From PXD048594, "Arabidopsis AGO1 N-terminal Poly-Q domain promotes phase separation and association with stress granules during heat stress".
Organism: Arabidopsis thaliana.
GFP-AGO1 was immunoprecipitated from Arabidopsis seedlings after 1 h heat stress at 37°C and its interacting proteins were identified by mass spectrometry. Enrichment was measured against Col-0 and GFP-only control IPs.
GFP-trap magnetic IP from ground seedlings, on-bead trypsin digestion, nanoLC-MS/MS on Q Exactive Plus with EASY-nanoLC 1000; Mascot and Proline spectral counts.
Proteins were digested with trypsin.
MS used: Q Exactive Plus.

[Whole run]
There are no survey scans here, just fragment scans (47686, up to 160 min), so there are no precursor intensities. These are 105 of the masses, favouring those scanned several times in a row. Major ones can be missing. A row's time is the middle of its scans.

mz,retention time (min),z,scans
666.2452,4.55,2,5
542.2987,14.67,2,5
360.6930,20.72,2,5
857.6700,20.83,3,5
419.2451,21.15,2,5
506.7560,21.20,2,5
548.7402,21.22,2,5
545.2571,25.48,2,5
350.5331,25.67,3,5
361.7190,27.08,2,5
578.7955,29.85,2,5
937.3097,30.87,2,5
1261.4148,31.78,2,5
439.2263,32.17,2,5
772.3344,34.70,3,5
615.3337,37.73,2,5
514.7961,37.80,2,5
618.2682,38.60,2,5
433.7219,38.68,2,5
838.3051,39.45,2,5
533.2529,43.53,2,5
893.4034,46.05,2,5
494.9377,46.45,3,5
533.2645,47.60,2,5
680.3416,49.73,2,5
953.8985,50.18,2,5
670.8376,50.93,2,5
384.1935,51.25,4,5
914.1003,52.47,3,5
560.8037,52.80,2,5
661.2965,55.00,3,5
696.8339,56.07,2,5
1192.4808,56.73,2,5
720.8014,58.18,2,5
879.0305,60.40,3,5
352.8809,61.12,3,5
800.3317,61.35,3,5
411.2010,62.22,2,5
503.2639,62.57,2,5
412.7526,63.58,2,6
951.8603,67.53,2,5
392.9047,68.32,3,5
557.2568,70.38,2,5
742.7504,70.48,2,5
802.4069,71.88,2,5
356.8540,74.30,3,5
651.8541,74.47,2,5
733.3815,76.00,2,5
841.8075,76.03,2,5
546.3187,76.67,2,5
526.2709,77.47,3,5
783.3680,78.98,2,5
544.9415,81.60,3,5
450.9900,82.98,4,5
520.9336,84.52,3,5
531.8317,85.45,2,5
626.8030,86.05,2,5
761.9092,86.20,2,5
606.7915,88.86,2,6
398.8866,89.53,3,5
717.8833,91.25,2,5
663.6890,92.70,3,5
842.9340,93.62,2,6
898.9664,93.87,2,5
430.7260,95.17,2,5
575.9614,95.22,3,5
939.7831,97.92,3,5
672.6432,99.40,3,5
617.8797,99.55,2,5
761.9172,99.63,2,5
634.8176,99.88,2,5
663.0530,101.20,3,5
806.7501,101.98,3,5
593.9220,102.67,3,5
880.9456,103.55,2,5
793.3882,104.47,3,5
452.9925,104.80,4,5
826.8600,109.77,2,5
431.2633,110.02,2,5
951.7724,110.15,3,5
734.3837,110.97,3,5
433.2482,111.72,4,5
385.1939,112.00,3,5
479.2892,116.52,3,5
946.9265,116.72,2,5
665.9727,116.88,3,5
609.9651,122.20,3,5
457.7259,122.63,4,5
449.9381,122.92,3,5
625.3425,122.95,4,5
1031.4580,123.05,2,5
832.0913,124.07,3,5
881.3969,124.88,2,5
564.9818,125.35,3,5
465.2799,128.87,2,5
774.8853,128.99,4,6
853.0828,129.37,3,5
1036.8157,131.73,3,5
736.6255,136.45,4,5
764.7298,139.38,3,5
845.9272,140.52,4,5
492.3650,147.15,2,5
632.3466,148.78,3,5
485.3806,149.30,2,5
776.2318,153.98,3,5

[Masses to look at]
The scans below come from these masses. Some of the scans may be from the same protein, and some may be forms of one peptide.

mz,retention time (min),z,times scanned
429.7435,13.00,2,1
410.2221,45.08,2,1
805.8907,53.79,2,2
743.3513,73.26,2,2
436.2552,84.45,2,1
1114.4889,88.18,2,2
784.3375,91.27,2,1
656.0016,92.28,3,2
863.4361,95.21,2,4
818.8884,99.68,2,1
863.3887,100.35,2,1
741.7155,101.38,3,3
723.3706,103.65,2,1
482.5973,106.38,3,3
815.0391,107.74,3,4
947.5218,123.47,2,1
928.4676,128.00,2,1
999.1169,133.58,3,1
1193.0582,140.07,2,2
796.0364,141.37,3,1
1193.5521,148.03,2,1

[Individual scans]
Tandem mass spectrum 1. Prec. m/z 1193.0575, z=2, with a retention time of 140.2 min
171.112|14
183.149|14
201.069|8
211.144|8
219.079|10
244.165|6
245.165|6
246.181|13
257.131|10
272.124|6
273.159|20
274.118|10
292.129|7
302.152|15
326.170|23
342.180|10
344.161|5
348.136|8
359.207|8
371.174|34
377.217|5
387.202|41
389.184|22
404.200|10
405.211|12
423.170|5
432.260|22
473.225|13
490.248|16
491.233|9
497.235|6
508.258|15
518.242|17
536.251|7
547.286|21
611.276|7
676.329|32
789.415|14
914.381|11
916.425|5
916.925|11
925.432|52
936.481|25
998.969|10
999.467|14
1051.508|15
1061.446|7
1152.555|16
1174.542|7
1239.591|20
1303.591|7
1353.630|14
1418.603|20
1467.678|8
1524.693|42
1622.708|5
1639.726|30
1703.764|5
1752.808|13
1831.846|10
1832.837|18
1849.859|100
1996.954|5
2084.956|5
Candidate: GLMSFPLDGNNSTDFIEDWVK, probability 0.99
Protein: Beta carbonic anhydrase 1, chloroplastic (BCA1, P27140) (or a close relative)
Peaks accounted for: 246.181 (y2), 432.260 (y3), 547.286 (y4), 676.329 (y5), 789.415 (y6), 936.481 (y7), 1051.508 (y8), 1152.555 (y9), 1239.591 (y10), 1353.630 (y11), 1467.678 (y12), 1524.693 (y13), 1639.726 (y14), 1752.808 (y15), 1849.859 (y16), 925.432 (y16++), 998.969 (y17++), 171.112 (b2), 302.152 (b3), 389.184 (b4), 536.251 (b5), 1622.708 (y14-NH3), 1831.846 (y16-H2O), 1832.837 (y16-NH3), 916.425 (y16-H2O++), 916.925 (y16-NH3++), 371.174 (b4-H2O), 518.242 (b5-H2O), 508.258 (a5), 183.149 (int PL-CO), 201.069 (int MS-H2O), 211.144 (int PL), 219.079 (int MS), 326.170 (int PLD), 497.235 (int PLDGN), 611.276 (int PLDGNN), 999.467 (y17++ 13C)

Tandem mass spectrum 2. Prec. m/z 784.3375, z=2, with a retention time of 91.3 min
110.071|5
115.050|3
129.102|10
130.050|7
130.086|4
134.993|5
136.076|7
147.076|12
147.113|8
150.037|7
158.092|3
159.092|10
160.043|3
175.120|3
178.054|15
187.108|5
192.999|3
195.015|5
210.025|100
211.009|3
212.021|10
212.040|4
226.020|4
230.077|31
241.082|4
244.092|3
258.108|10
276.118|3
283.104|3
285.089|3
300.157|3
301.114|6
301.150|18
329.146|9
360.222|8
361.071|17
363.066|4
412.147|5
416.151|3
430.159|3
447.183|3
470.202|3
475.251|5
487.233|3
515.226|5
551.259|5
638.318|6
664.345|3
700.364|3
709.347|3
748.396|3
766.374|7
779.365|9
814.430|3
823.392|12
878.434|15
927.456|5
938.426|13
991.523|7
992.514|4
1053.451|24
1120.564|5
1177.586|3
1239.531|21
Candidate: GGDVWDDGGAYDNVK, probability 0.99
Protein: Jacalin-related lectin 35 (JAL35, O04309)
Peaks accounted for: 147.113 (y1), 360.222 (y3), 475.251 (y4), 638.318 (y5), 709.347 (y6), 766.374 (y7), 823.392 (y8), 938.426 (y9), 1053.451 (y10), 1239.531 (y11), 115.050 (b2), 230.077 (b3), 329.146 (b4), 515.226 (b5), 129.102 (y1-H2O), 130.086 (y1-NH3), 301.150 (a4), 487.233 (a5), 301.114 (int DGGA), 136.076 (immonium Y), 159.092 (immonium W)

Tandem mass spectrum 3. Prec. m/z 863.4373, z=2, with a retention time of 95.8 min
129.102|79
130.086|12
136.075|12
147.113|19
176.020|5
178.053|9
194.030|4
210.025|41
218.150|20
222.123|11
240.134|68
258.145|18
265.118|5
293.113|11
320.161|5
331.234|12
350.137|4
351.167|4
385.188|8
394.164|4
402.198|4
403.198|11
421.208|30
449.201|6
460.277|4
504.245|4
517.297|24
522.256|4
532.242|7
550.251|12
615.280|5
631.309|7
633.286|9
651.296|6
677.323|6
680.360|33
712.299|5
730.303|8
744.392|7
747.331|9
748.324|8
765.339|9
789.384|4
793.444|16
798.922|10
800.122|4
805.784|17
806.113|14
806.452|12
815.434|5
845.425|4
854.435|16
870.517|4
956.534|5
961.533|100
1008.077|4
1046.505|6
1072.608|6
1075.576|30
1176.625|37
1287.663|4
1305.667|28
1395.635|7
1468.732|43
Candidate: EKYETNPALYGELAK, probability 0.99
Protein: Beta carbonic anhydrase 1, chloroplastic (BCA1, P27140) (or a close relative)
Peaks accounted for: 147.113 (y1), 218.150 (y2), 331.234 (y3), 460.277 (y4), 517.297 (y5), 680.360 (y6), 793.444 (y7), 961.533 (y9), 1075.576 (y10), 1176.625 (y11), 1305.667 (y12), 1468.732 (y13), 798.922 (y14++), 258.145 (b2), 421.208 (b3), 550.251 (b4), 651.296 (b5), 765.339 (b6), 1046.505 (b9), 1395.635 (b12), 129.102 (y1-H2O), 130.086 (y1-NH3), 1287.663 (y12-H2O), 240.134 (b2-H2O), 403.198 (b3-H2O), 532.242 (b4-H2O), 633.286 (b5-H2O), 747.331 (b6-H2O), 522.256 (a4), 854.435 (prec-H2O++), 265.118 (int YE-CO), 293.113 (int YE), 350.137 (int YGE), 631.309 (int PALYGE), 136.075 (immonium Y)

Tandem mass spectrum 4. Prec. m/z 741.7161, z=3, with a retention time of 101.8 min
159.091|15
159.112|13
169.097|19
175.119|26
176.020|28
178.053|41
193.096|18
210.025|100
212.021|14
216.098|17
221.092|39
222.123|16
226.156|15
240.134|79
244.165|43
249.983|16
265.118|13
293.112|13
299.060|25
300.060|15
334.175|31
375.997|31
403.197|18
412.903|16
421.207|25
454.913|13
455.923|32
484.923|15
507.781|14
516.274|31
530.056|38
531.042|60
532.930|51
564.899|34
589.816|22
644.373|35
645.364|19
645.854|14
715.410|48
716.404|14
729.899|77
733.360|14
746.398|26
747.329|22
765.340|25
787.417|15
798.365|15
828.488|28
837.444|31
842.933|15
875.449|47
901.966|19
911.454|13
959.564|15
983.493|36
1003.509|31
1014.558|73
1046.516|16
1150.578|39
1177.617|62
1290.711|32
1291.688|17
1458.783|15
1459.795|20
Compared with scan 3, the neutral mass is about 497.27 Da heavier. Shared peaks include scan 3's b3, b6 and b9. Shifted by that mass: that scan's y1 to 644.373 (y6 here), y2 to 715.410 (y7 here), y3 to 828.488 (y8 here), y5 to 1014.558 (y10 here), y6 to 1177.617 (y11 here).
Candidate: EKYETNPALYGELAKGQSPK, probability 0.99
Protein: Beta carbonic anhydrase 1, chloroplastic (BCA1, P27140) (or a close relative)
Peaks accounted for: 244.165 (y2), 516.274 (y5), 644.373 (y6), 715.410 (y7), 828.488 (y8), 1014.558 (y10), 507.781 (y10++), 1177.617 (y11), 1290.711 (y12), 645.854 (y12++), 1458.783 (y14), 729.899 (y14++), 837.444 (y16++), 901.966 (y17++), 983.493 (y18++), 421.207 (b3), 765.340 (b6), 1046.516 (b9), 226.156 (y2-H2O), 240.134 (b2-H2O), 403.197 (b3-H2O), 747.329 (b6-H2O), 169.097 (int PA), 216.098 (int TN), 265.118 (int YE-CO), 293.112 (int YE), 1459.795 (y14 13C)
Further peaks fit a co-eluting peptide: GYLFQETLSSNPK [z=2] - 221.092 (b2), 334.175 (b3), 746.398 (y7), 875.449 (y8), 1003.509 (y9), 1150.578 (y10)

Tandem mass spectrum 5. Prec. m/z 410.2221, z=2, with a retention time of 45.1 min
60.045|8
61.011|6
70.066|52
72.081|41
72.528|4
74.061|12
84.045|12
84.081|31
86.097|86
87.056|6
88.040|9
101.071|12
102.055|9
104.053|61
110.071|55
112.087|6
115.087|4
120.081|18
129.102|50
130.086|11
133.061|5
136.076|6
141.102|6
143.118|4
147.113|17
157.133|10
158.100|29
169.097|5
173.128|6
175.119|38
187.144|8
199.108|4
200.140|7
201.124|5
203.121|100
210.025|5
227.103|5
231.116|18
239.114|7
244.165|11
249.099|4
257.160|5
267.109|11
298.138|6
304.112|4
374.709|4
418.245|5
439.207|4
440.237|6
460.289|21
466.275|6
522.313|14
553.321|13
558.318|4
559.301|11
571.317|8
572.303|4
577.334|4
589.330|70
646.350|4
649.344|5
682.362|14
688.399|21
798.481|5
Candidate: MVESVVR, probability 0.95
Protein: Oleosin (At5g56100, A0A178UG17)
Peaks accounted for: 175.119 (y1), 460.289 (y4), 589.330 (y5), 688.399 (y6), 231.116 (b2), 257.160 (y2-NH3), 571.317 (y5-H2O), 572.303 (y5-NH3), 203.121 (a2), 60.045 (immonium S), 72.081 (immonium V), 84.045 (immonium E-H2O), 102.055 (immonium E), 104.053 (immonium M), 112.087 (immonium R-NH3)

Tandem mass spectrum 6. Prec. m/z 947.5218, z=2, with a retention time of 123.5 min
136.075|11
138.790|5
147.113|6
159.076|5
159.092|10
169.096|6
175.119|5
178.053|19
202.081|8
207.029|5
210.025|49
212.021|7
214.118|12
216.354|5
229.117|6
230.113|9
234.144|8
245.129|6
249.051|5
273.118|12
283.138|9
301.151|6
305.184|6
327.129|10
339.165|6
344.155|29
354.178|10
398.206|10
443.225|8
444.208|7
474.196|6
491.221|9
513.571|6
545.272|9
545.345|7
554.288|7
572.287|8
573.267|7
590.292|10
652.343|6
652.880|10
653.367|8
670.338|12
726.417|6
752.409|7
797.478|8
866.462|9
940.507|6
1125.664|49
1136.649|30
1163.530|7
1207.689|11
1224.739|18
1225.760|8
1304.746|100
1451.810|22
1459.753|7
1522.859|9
Candidate: no confident match

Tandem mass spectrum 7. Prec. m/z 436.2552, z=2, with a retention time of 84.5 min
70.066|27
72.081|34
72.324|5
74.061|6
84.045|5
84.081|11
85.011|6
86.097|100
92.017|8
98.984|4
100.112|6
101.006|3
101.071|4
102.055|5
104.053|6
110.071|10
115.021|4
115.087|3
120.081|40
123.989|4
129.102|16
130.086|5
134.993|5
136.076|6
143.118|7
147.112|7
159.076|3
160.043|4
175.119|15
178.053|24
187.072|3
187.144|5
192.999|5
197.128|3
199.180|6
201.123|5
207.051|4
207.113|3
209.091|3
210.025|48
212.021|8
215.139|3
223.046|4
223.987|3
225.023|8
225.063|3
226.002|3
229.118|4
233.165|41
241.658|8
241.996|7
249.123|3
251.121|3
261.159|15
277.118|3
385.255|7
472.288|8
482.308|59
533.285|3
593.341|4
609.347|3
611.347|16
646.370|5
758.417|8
Candidate: LFEPPLR, probability 0.99
Protein: F3L24.22 protein (F3L24.22, Q9SR28)
Peaks accounted for: 175.119 (y1), 385.255 (y3), 482.308 (y4), 241.658 (y4++), 611.347 (y5), 758.417 (y6), 261.159 (b2), 593.341 (y5-H2O), 233.165 (a2), 249.123 (int FE-CO), 277.118 (int FE), 70.066 (immonium P), 84.045 (immonium E-H2O), 86.097 (immonium L/I), 102.055 (immonium E), 120.081 (immonium F)

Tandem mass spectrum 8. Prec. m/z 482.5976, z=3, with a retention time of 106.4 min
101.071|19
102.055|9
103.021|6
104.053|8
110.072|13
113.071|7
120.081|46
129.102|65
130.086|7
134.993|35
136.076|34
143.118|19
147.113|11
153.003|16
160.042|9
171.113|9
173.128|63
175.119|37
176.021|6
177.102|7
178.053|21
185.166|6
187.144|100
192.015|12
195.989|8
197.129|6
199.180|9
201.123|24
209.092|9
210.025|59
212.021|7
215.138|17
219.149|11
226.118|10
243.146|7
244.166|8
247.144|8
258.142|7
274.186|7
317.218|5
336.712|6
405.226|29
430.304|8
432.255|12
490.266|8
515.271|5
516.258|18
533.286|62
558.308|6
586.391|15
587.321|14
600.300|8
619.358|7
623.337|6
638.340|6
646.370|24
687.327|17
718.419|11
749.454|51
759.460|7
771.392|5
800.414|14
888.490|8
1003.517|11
Candidate: TVNKDELLQMVR, probability 0.99
Protein: ISWI chromatin-remodeling complex ATPase CHR17 (CHR17, F4JY24) (or a close relative)
Peaks accounted for: 175.119 (y1), 274.186 (y2), 405.226 (y3), 533.286 (y4), 646.370 (y5), 759.460 (y6), 888.490 (y7), 1003.517 (y8), 623.337 (y10++), 201.123 (b2), 687.327 (b6), 800.414 (b7), 516.258 (y4-NH3), 173.128 (a2), 101.071 (immonium Q), 102.055 (immonium E), 104.053 (immonium M)

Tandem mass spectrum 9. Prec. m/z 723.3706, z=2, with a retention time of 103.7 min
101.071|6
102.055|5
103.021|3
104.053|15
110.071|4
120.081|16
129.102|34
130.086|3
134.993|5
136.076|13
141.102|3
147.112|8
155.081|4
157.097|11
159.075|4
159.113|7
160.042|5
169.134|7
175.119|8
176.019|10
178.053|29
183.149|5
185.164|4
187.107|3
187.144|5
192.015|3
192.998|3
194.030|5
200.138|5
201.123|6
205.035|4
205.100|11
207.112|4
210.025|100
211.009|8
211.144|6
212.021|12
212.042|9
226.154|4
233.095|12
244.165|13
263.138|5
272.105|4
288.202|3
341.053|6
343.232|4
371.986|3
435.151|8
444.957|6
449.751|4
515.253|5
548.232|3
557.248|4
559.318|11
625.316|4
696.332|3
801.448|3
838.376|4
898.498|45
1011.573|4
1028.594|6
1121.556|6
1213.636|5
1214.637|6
Candidate: TMSDLPLEPSLSR, probability 0.99
Protein: Probable pre-mRNA-splicing factor ATP-dependent RNA helicase DEAH4 (At1g27900, Q93Y16)
Peaks accounted for: 175.119 (y1), 559.318 (y5), 801.448 (y7), 898.498 (y8), 449.751 (y8++), 1011.573 (y9), 1213.636 (y11), 233.095 (b2), 435.151 (b4), 548.232 (b5), 205.100 (a2), 102.055 (immonium E), 104.053 (immonium M), 1214.637 (y11 13C)

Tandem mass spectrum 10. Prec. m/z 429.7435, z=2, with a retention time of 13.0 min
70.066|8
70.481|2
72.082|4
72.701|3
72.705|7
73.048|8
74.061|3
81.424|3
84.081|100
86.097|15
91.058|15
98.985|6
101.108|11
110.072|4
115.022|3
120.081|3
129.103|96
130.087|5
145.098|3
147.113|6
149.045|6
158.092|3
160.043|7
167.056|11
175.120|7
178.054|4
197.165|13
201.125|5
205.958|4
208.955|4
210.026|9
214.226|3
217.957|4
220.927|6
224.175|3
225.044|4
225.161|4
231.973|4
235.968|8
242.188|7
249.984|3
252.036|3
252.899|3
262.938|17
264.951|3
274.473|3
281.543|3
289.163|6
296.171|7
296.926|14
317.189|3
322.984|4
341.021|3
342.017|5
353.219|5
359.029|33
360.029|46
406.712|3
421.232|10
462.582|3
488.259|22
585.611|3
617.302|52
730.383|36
Candidate: KLEAQGGR, probability 0.99
Protein: Jacalin-related lectin 35 (JAL35, O04309)
Peaks accounted for: 175.120 (y1), 289.163 (y3), 488.259 (y5), 617.302 (y6), 730.383 (y7), 242.188 (b2), 158.092 (y1-NH3), 224.175 (b2-H2O), 225.161 (b2-NH3), 353.219 (b3-H2O), 101.108 (a1), 421.232 (prec-NH3++), 84.081 (immonium K-NH3), 86.097 (immonium L/I)

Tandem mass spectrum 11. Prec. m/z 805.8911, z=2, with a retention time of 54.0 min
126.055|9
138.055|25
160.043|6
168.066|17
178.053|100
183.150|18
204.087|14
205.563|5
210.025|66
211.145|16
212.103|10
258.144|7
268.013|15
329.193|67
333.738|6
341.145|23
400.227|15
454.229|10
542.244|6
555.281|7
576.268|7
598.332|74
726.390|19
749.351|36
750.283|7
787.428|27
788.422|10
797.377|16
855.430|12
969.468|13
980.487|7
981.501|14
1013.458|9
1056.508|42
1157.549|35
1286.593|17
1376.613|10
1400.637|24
Candidate: LPNETSNEQPTAPGR, probability 0.99
Protein: Translation initiation factor IF3-1, mitochondrial (IF3-1, Q6NLP2)
Peaks accounted for: 329.193 (y3), 400.227 (y4), 598.332 (y6), 726.390 (y7), 855.430 (y8), 969.468 (y9), 1056.508 (y10), 1157.549 (y11), 1286.593 (y12), 1400.637 (y13), 749.351 (y14++), 211.145 (b2), 454.229 (b4), 555.281 (b5), 1013.458 (b9), 183.150 (a2), 797.377 (prec-NH3++), 212.103 (int PN), 341.145 (int PNE)

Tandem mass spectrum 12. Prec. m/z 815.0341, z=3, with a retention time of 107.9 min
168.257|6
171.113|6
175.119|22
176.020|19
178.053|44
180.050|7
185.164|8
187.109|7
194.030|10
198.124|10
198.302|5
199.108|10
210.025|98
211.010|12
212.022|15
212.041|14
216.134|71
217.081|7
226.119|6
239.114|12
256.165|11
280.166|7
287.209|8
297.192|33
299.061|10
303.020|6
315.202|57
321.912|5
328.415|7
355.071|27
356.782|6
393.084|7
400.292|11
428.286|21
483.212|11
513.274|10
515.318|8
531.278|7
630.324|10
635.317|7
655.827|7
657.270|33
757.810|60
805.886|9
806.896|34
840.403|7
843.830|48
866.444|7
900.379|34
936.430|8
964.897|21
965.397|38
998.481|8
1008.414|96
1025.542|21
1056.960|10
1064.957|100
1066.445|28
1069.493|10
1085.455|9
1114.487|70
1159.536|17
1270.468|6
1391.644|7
Candidate: SKVISELGDSAFEDQC(+57.02)GRC(+57.02)ER, probability 0.90
Protein: Beta carbonic anhydrase 1, chloroplastic (BCA1, P27140)
Peaks accounted for: 175.119 (y1), 965.397 (y7), 483.212 (y7++), 757.810 (y12++), 843.830 (y14++), 900.379 (y15++), 964.897 (y16++), 1008.414 (y17++), 1064.957 (y18++), 1114.487 (y19++), 216.134 (b2), 315.202 (b3), 428.286 (b4), 515.318 (b5), 198.124 (b2-H2O), 199.108 (b2-NH3), 297.192 (b3-H2O), 287.209 (a3), 400.292 (a4), 171.113 (int LG), 217.081 (int SE)

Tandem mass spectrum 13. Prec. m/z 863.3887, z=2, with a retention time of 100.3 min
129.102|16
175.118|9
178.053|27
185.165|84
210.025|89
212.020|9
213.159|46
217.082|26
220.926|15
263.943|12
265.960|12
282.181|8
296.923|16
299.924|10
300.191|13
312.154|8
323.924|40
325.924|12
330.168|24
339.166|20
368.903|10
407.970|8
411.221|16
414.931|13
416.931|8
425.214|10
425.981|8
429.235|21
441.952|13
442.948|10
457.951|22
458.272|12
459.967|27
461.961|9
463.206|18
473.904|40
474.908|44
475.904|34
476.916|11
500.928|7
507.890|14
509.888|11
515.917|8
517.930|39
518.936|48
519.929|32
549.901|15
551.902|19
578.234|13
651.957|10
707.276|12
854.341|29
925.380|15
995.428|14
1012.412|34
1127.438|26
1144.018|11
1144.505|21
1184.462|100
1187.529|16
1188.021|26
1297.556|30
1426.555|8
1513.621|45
Candidate: VISELGDSAFEDQCGR, probability 0.99
Protein: Beta carbonic anhydrase 1, chloroplastic (BCA1, P27140)
Peaks accounted for: 175.118 (y1), 463.206 (y4), 578.234 (y5), 707.276 (y6), 854.341 (y7), 925.380 (y8), 1012.412 (y9), 1127.438 (y10), 1184.462 (y11), 1513.621 (y14), 213.159 (b2), 300.191 (b3), 429.235 (b4), 282.181 (b3-H2O), 411.221 (b4-H2O), 185.165 (a2)

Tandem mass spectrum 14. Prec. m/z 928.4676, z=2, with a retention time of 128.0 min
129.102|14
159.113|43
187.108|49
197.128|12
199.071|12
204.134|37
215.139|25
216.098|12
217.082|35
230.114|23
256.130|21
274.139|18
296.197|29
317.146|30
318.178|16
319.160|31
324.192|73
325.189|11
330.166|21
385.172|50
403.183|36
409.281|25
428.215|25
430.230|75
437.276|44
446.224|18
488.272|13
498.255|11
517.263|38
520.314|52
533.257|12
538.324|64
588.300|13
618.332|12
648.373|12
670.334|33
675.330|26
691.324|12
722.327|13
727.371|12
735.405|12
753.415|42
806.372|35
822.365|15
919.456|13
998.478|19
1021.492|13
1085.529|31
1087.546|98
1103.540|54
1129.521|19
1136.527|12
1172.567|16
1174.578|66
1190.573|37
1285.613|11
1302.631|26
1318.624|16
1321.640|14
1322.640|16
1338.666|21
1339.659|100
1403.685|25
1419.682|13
Candidate: GTGLSTPLIC(+57.02)SSM(+15.99)LQFK, probability 0.90
Protein: DM3Hh0 (A0A068LMZ4)
Peaks accounted for: 1129.521 (y9), 1339.659 (y11), 670.334 (y11++), 216.098 (b3), 517.263 (b6), 1087.546 (b11), 1174.578 (b12), 129.102 (y1-H2O), 1322.640 (y11-NH3), 919.456 (prec-H2O++)

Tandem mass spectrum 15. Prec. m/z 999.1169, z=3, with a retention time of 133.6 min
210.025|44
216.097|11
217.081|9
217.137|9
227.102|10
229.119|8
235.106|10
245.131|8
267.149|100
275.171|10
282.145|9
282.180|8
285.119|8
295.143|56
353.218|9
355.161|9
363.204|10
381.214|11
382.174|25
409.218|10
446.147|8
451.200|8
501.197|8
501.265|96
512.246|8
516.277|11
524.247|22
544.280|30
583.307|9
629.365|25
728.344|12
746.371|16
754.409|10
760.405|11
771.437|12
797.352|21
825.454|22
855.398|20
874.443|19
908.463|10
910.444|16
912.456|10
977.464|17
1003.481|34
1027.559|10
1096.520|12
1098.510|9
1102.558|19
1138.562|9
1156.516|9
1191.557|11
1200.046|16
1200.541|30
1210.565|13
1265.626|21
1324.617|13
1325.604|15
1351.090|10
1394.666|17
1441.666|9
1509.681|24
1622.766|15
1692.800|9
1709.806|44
Candidate: FFSSQSENDMISLDEYVENMKPEQK, probability 0.99
Protein: Heat shock protein 90-6, mitochondrial (HSP90-6, F4JFN3)
Peaks accounted for: 275.171 (y2), 501.265 (y4), 629.365 (y5), 760.405 (y6), 874.443 (y7), 1003.481 (y8), 1102.558 (y9), 1265.626 (y10), 1394.666 (y11), 1509.681 (y12), 1622.766 (y13), 1709.806 (y14), 855.398 (y14++), 977.464 (y16++), 1156.516 (y19++), 1200.046 (y20++), 1351.090 (y23++), 295.143 (b2), 382.174 (b3), 1692.800 (y14-NH3), 451.200 (b4-H2O), 267.149 (a2), 216.097 (int SQ), 217.081 (int SE), 217.137 (int MI-CO), 227.102 (int PE), 229.119 (int LD), 235.106 (int FS), 245.131 (int MI), 355.161 (int PEQ), 446.147 (int SEND), 1200.541 (y20++ 13C)

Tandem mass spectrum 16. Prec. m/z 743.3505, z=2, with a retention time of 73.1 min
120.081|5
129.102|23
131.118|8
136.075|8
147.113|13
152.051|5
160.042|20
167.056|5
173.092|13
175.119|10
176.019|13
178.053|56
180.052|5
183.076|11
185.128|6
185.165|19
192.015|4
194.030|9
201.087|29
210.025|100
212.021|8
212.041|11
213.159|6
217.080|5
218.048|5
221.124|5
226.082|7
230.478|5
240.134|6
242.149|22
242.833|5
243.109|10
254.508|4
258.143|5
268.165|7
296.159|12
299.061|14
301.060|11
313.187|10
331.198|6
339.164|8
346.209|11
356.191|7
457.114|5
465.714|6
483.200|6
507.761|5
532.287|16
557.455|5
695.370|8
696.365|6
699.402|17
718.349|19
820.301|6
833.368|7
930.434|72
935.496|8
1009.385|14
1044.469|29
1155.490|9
Candidate: no confident match

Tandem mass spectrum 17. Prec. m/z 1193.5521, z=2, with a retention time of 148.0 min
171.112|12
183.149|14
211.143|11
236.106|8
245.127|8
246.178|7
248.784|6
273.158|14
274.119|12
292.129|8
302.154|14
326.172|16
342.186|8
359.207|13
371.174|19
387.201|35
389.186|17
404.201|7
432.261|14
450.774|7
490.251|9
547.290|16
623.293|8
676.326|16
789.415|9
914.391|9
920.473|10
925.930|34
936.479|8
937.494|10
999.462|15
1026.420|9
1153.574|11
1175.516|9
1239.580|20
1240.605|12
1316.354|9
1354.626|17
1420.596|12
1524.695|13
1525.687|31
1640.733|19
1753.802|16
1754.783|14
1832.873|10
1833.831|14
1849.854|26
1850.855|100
Compared with scan 1, the neutral mass is about 0.99 Da heavier. Shared peaks include scan 1's b4, y2, y3, y4, y5, y6, y7 and y10. Moved by the same mass: scan 1's y11 to 1354.626, y13 to 1525.687, y14 to 1640.733, y15 to 1753.802, y16 to 1850.855.
Candidate: GLMSFPLDGNN(+0.98)STDFIEDWVK, probability 0.90; else GLMSFPLDGN(+0.98)NSTDFIEDWVK, probability 0.05
Protein: Beta carbonic anhydrase 1, chloroplastic (BCA1, P27140) (or a close relative)
Peaks accounted for (best match): 246.178 (y2), 432.261 (y3), 547.290 (y4), 676.326 (y5), 789.415 (y6), 936.479 (y7), 1239.580 (y10), 1354.626 (y11), 1525.687 (y13), 1640.733 (y14), 1753.802 (y15), 1850.855 (y16), 925.930 (y16++), 999.462 (y17++), 171.112 (b2), 302.154 (b3), 389.186 (b4), 1833.831 (y16-NH3), 371.174 (b4-H2O), 183.149 (int PL-CO), 211.143 (int PL), 245.127 (int FP), 326.172 (int PLD)

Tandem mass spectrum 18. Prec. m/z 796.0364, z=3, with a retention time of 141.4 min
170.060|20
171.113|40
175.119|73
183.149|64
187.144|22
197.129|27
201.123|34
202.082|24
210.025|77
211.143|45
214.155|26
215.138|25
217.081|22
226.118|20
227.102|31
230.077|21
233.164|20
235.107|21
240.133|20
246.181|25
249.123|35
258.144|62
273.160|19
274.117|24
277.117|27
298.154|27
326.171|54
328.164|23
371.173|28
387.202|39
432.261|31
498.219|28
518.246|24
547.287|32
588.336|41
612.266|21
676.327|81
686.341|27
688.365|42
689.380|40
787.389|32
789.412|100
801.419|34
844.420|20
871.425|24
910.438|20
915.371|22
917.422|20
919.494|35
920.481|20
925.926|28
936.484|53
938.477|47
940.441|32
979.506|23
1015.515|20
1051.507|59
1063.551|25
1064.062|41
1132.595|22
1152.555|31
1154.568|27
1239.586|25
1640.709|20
Candidate: GLMSFPLDGNN(+0.98)STDFIEDWVK, probability 0.50; else GLMSFPLDGN(+0.98)NSTDFIEDWVK, probability 0.45
Protein: Beta carbonic anhydrase 1, chloroplastic (BCA1, P27140) (or a close relative)
Peaks accounted for (best match): 246.181 (y2), 432.261 (y3), 547.287 (y4), 676.327 (y5), 789.412 (y6), 936.484 (y7), 1051.507 (y8), 1152.555 (y9), 1239.586 (y10), 1640.709 (y14), 925.926 (y16++), 171.113 (b2), 371.173 (b4-H2O), 518.246 (b5-H2O), 326.171 (int PLD)

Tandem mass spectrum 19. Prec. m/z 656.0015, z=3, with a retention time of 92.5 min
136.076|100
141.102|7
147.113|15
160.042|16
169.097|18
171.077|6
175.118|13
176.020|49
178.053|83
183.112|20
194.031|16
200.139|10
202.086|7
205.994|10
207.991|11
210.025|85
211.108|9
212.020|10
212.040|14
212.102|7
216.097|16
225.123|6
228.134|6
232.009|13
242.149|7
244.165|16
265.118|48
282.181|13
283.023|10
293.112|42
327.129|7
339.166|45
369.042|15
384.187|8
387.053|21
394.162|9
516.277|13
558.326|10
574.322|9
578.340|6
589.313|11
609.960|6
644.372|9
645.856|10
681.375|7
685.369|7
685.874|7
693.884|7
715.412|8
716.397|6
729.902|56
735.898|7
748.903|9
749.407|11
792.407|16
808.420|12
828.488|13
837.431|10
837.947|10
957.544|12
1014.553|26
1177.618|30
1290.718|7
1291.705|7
Against scan 4, the neutral mass is about 257.14 Da lighter. Shared peaks include that scan's y6, y7, y8, y10, y11, y12, y12++ and y14++.
Candidate: YETNPALYGELAKGQSPK, probability 0.99
Protein: Beta carbonic anhydrase 1, chloroplastic (BCA1, P27140) (or a close relative)
Peaks accounted for: 147.113 (y1), 244.165 (y2), 516.277 (y5), 644.372 (y6), 715.412 (y7), 828.488 (y8), 957.544 (y9), 1014.553 (y10), 1177.618 (y11), 589.313 (y11++), 1290.718 (y12), 645.856 (y12++), 681.375 (y13++), 729.902 (y14++), 293.112 (b2), 394.162 (b3), 265.118 (a2), 282.181 (int PAL), 384.187 (int TNPA), 136.076 (immonium Y)

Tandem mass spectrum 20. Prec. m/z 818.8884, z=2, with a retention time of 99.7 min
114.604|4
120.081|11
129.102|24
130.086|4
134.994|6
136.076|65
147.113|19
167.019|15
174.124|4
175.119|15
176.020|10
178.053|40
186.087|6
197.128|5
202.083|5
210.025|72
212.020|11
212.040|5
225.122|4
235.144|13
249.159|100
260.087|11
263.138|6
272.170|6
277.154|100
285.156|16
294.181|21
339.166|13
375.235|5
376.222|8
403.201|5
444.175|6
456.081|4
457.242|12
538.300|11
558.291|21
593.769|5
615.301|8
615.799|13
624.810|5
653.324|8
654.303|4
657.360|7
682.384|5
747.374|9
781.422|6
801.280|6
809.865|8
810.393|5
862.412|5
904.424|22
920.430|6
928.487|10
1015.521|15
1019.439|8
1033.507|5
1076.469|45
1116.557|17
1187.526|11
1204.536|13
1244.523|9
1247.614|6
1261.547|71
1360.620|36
Candidate: IYVGQGDSC(+57.02)VTYFK, probability 0.99
Protein: Jacalin-related lectin 35 (JAL35, O04309)
Peaks accounted for: 147.113 (y1), 294.181 (y2), 457.242 (y3), 558.291 (y4), 657.360 (y5), 904.424 (y7), 1076.469 (y9), 1204.536 (y10), 1261.547 (y11), 1360.620 (y12), 277.154 (b2), 376.222 (b3), 129.102 (y1-H2O), 130.086 (y1-NH3), 1244.523 (y11-NH3), 249.159 (a2), 186.087 (int GQ), 235.144 (int YV-CO), 260.087 (int GDS), 263.138 (int YV), 285.156 (int VGQ), 120.081 (immonium F), 136.076 (immonium Y)

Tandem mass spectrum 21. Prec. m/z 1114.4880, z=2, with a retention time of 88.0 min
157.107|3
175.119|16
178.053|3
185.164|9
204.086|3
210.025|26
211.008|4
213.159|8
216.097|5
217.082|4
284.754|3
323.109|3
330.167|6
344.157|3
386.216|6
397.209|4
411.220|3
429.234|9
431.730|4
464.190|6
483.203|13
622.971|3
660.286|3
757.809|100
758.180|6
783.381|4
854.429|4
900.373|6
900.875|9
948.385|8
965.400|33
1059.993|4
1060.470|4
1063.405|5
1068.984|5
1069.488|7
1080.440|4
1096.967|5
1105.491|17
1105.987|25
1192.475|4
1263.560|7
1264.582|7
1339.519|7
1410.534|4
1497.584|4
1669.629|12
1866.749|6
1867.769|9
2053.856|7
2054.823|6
Compared with scan 12, this peptide measures about 215.12 Da lighter. Recurring here: that scan's y1, y7, y12++ and y15++.
Candidate: VISELGDSAFEDQC(+57.02)GRC(+57.02)ER, probability 0.90
Protein: Beta carbonic anhydrase 1, chloroplastic (BCA1, P27140)
Peaks accounted for: 175.119 (y1), 464.190 (y3), 965.400 (y7), 1080.440 (y8), 757.809 (y12++), 900.373 (y15++), 213.159 (b2), 429.234 (b4), 1263.560 (b12), 2053.856 (b18), 157.107 (y1-H2O), 660.286 (y5-NH3), 948.385 (y7-NH3), 1063.405 (y8-NH3), 1339.519 (y10-NH3), 1410.534 (y11-NH3), 1497.584 (y12-NH3), 1669.629 (y14-NH3), 411.220 (b4-H2O), 783.381 (b8-H2O), 854.429 (b9-H2O), 185.164 (a2), 1105.491 (prec-H2O++), 1105.987 (prec-NH3++), 217.082 (int SE), 330.167 (int ISE), 900.875 (y15++ 13C)

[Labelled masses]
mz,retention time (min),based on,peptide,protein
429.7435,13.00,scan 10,KLEAQGGR,JAL35
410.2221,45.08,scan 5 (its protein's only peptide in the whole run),MVESVVR,Oleosin (A0A178UG17) (rests on one peptide)
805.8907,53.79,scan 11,LPNETSNEQPTAPGR,IF3-1
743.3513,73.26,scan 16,unknown,-
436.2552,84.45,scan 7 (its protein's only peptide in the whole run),LFEPPLR,F3L24.22 (rests on one peptide)
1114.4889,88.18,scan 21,VISELGDSAFEDQC(+57.02)GRC(+57.02)ER,BCA1
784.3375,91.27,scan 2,GGDVWDDGGAYDNVK,JAL35
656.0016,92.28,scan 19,YETNPALYGELAKGQSPK,BCA1 (or a close relative)
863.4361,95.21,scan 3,EKYETNPALYGELAK,BCA1 (or a close relative)
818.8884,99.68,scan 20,IYVGQGDSC(+57.02)VTYFK,JAL35
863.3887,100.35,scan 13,VISELGDSAFEDQCGR,BCA1
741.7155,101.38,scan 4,EKYETNPALYGELAKGQSPK,BCA1 (or a close relative)
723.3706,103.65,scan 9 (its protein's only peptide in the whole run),TMSDLPLEPSLSR,At1g27900 (rests on one peptide)
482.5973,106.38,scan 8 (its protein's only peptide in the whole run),TVNKDELLQMVR,CHR17 (or a close relative) (rests on one peptide)
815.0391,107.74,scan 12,SKVISELGDSAFEDQC(+57.02)GRC(+57.02)ER,BCA1
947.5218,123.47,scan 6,unknown,-
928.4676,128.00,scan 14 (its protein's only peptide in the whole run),GTGLSTPLIC(+57.02)SSM(+15.99)LQFK,DM3Hh0 (A0A068LMZ4) (rests on one peptide)
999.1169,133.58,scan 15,FFSSQSENDMISLDEYVENMKPEQK,HSP90-6
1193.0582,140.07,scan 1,GLMSFPLDGNNSTDFIEDWVK,BCA1 (or a close relative)
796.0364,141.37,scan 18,GLMSFPLDGNN(+0.98)STDFIEDWVK (site uncertain),BCA1 (or a close relative)
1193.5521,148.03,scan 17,GLMSFPLDGNN(+0.98)STDFIEDWVK (site uncertain),BCA1 (or a close relative)

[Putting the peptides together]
- Scans 1, 3, 4, 12, 13, 17, 18, 19 and 21: 7 peptides of Beta carbonic anhydrase 1, chloroplastic (BCA1, P27140). These scans cover residues 142-161, 235-255 and 262-282 of its 347 residues. 4 of the peptides could also come from a close relative.
- Scans 2, 10 and 20: 3 peptides of Jacalin-related lectin 35 (JAL35, O04309). These scans cover residues 4-11, 166-180 and 331-344 of its 451 residues.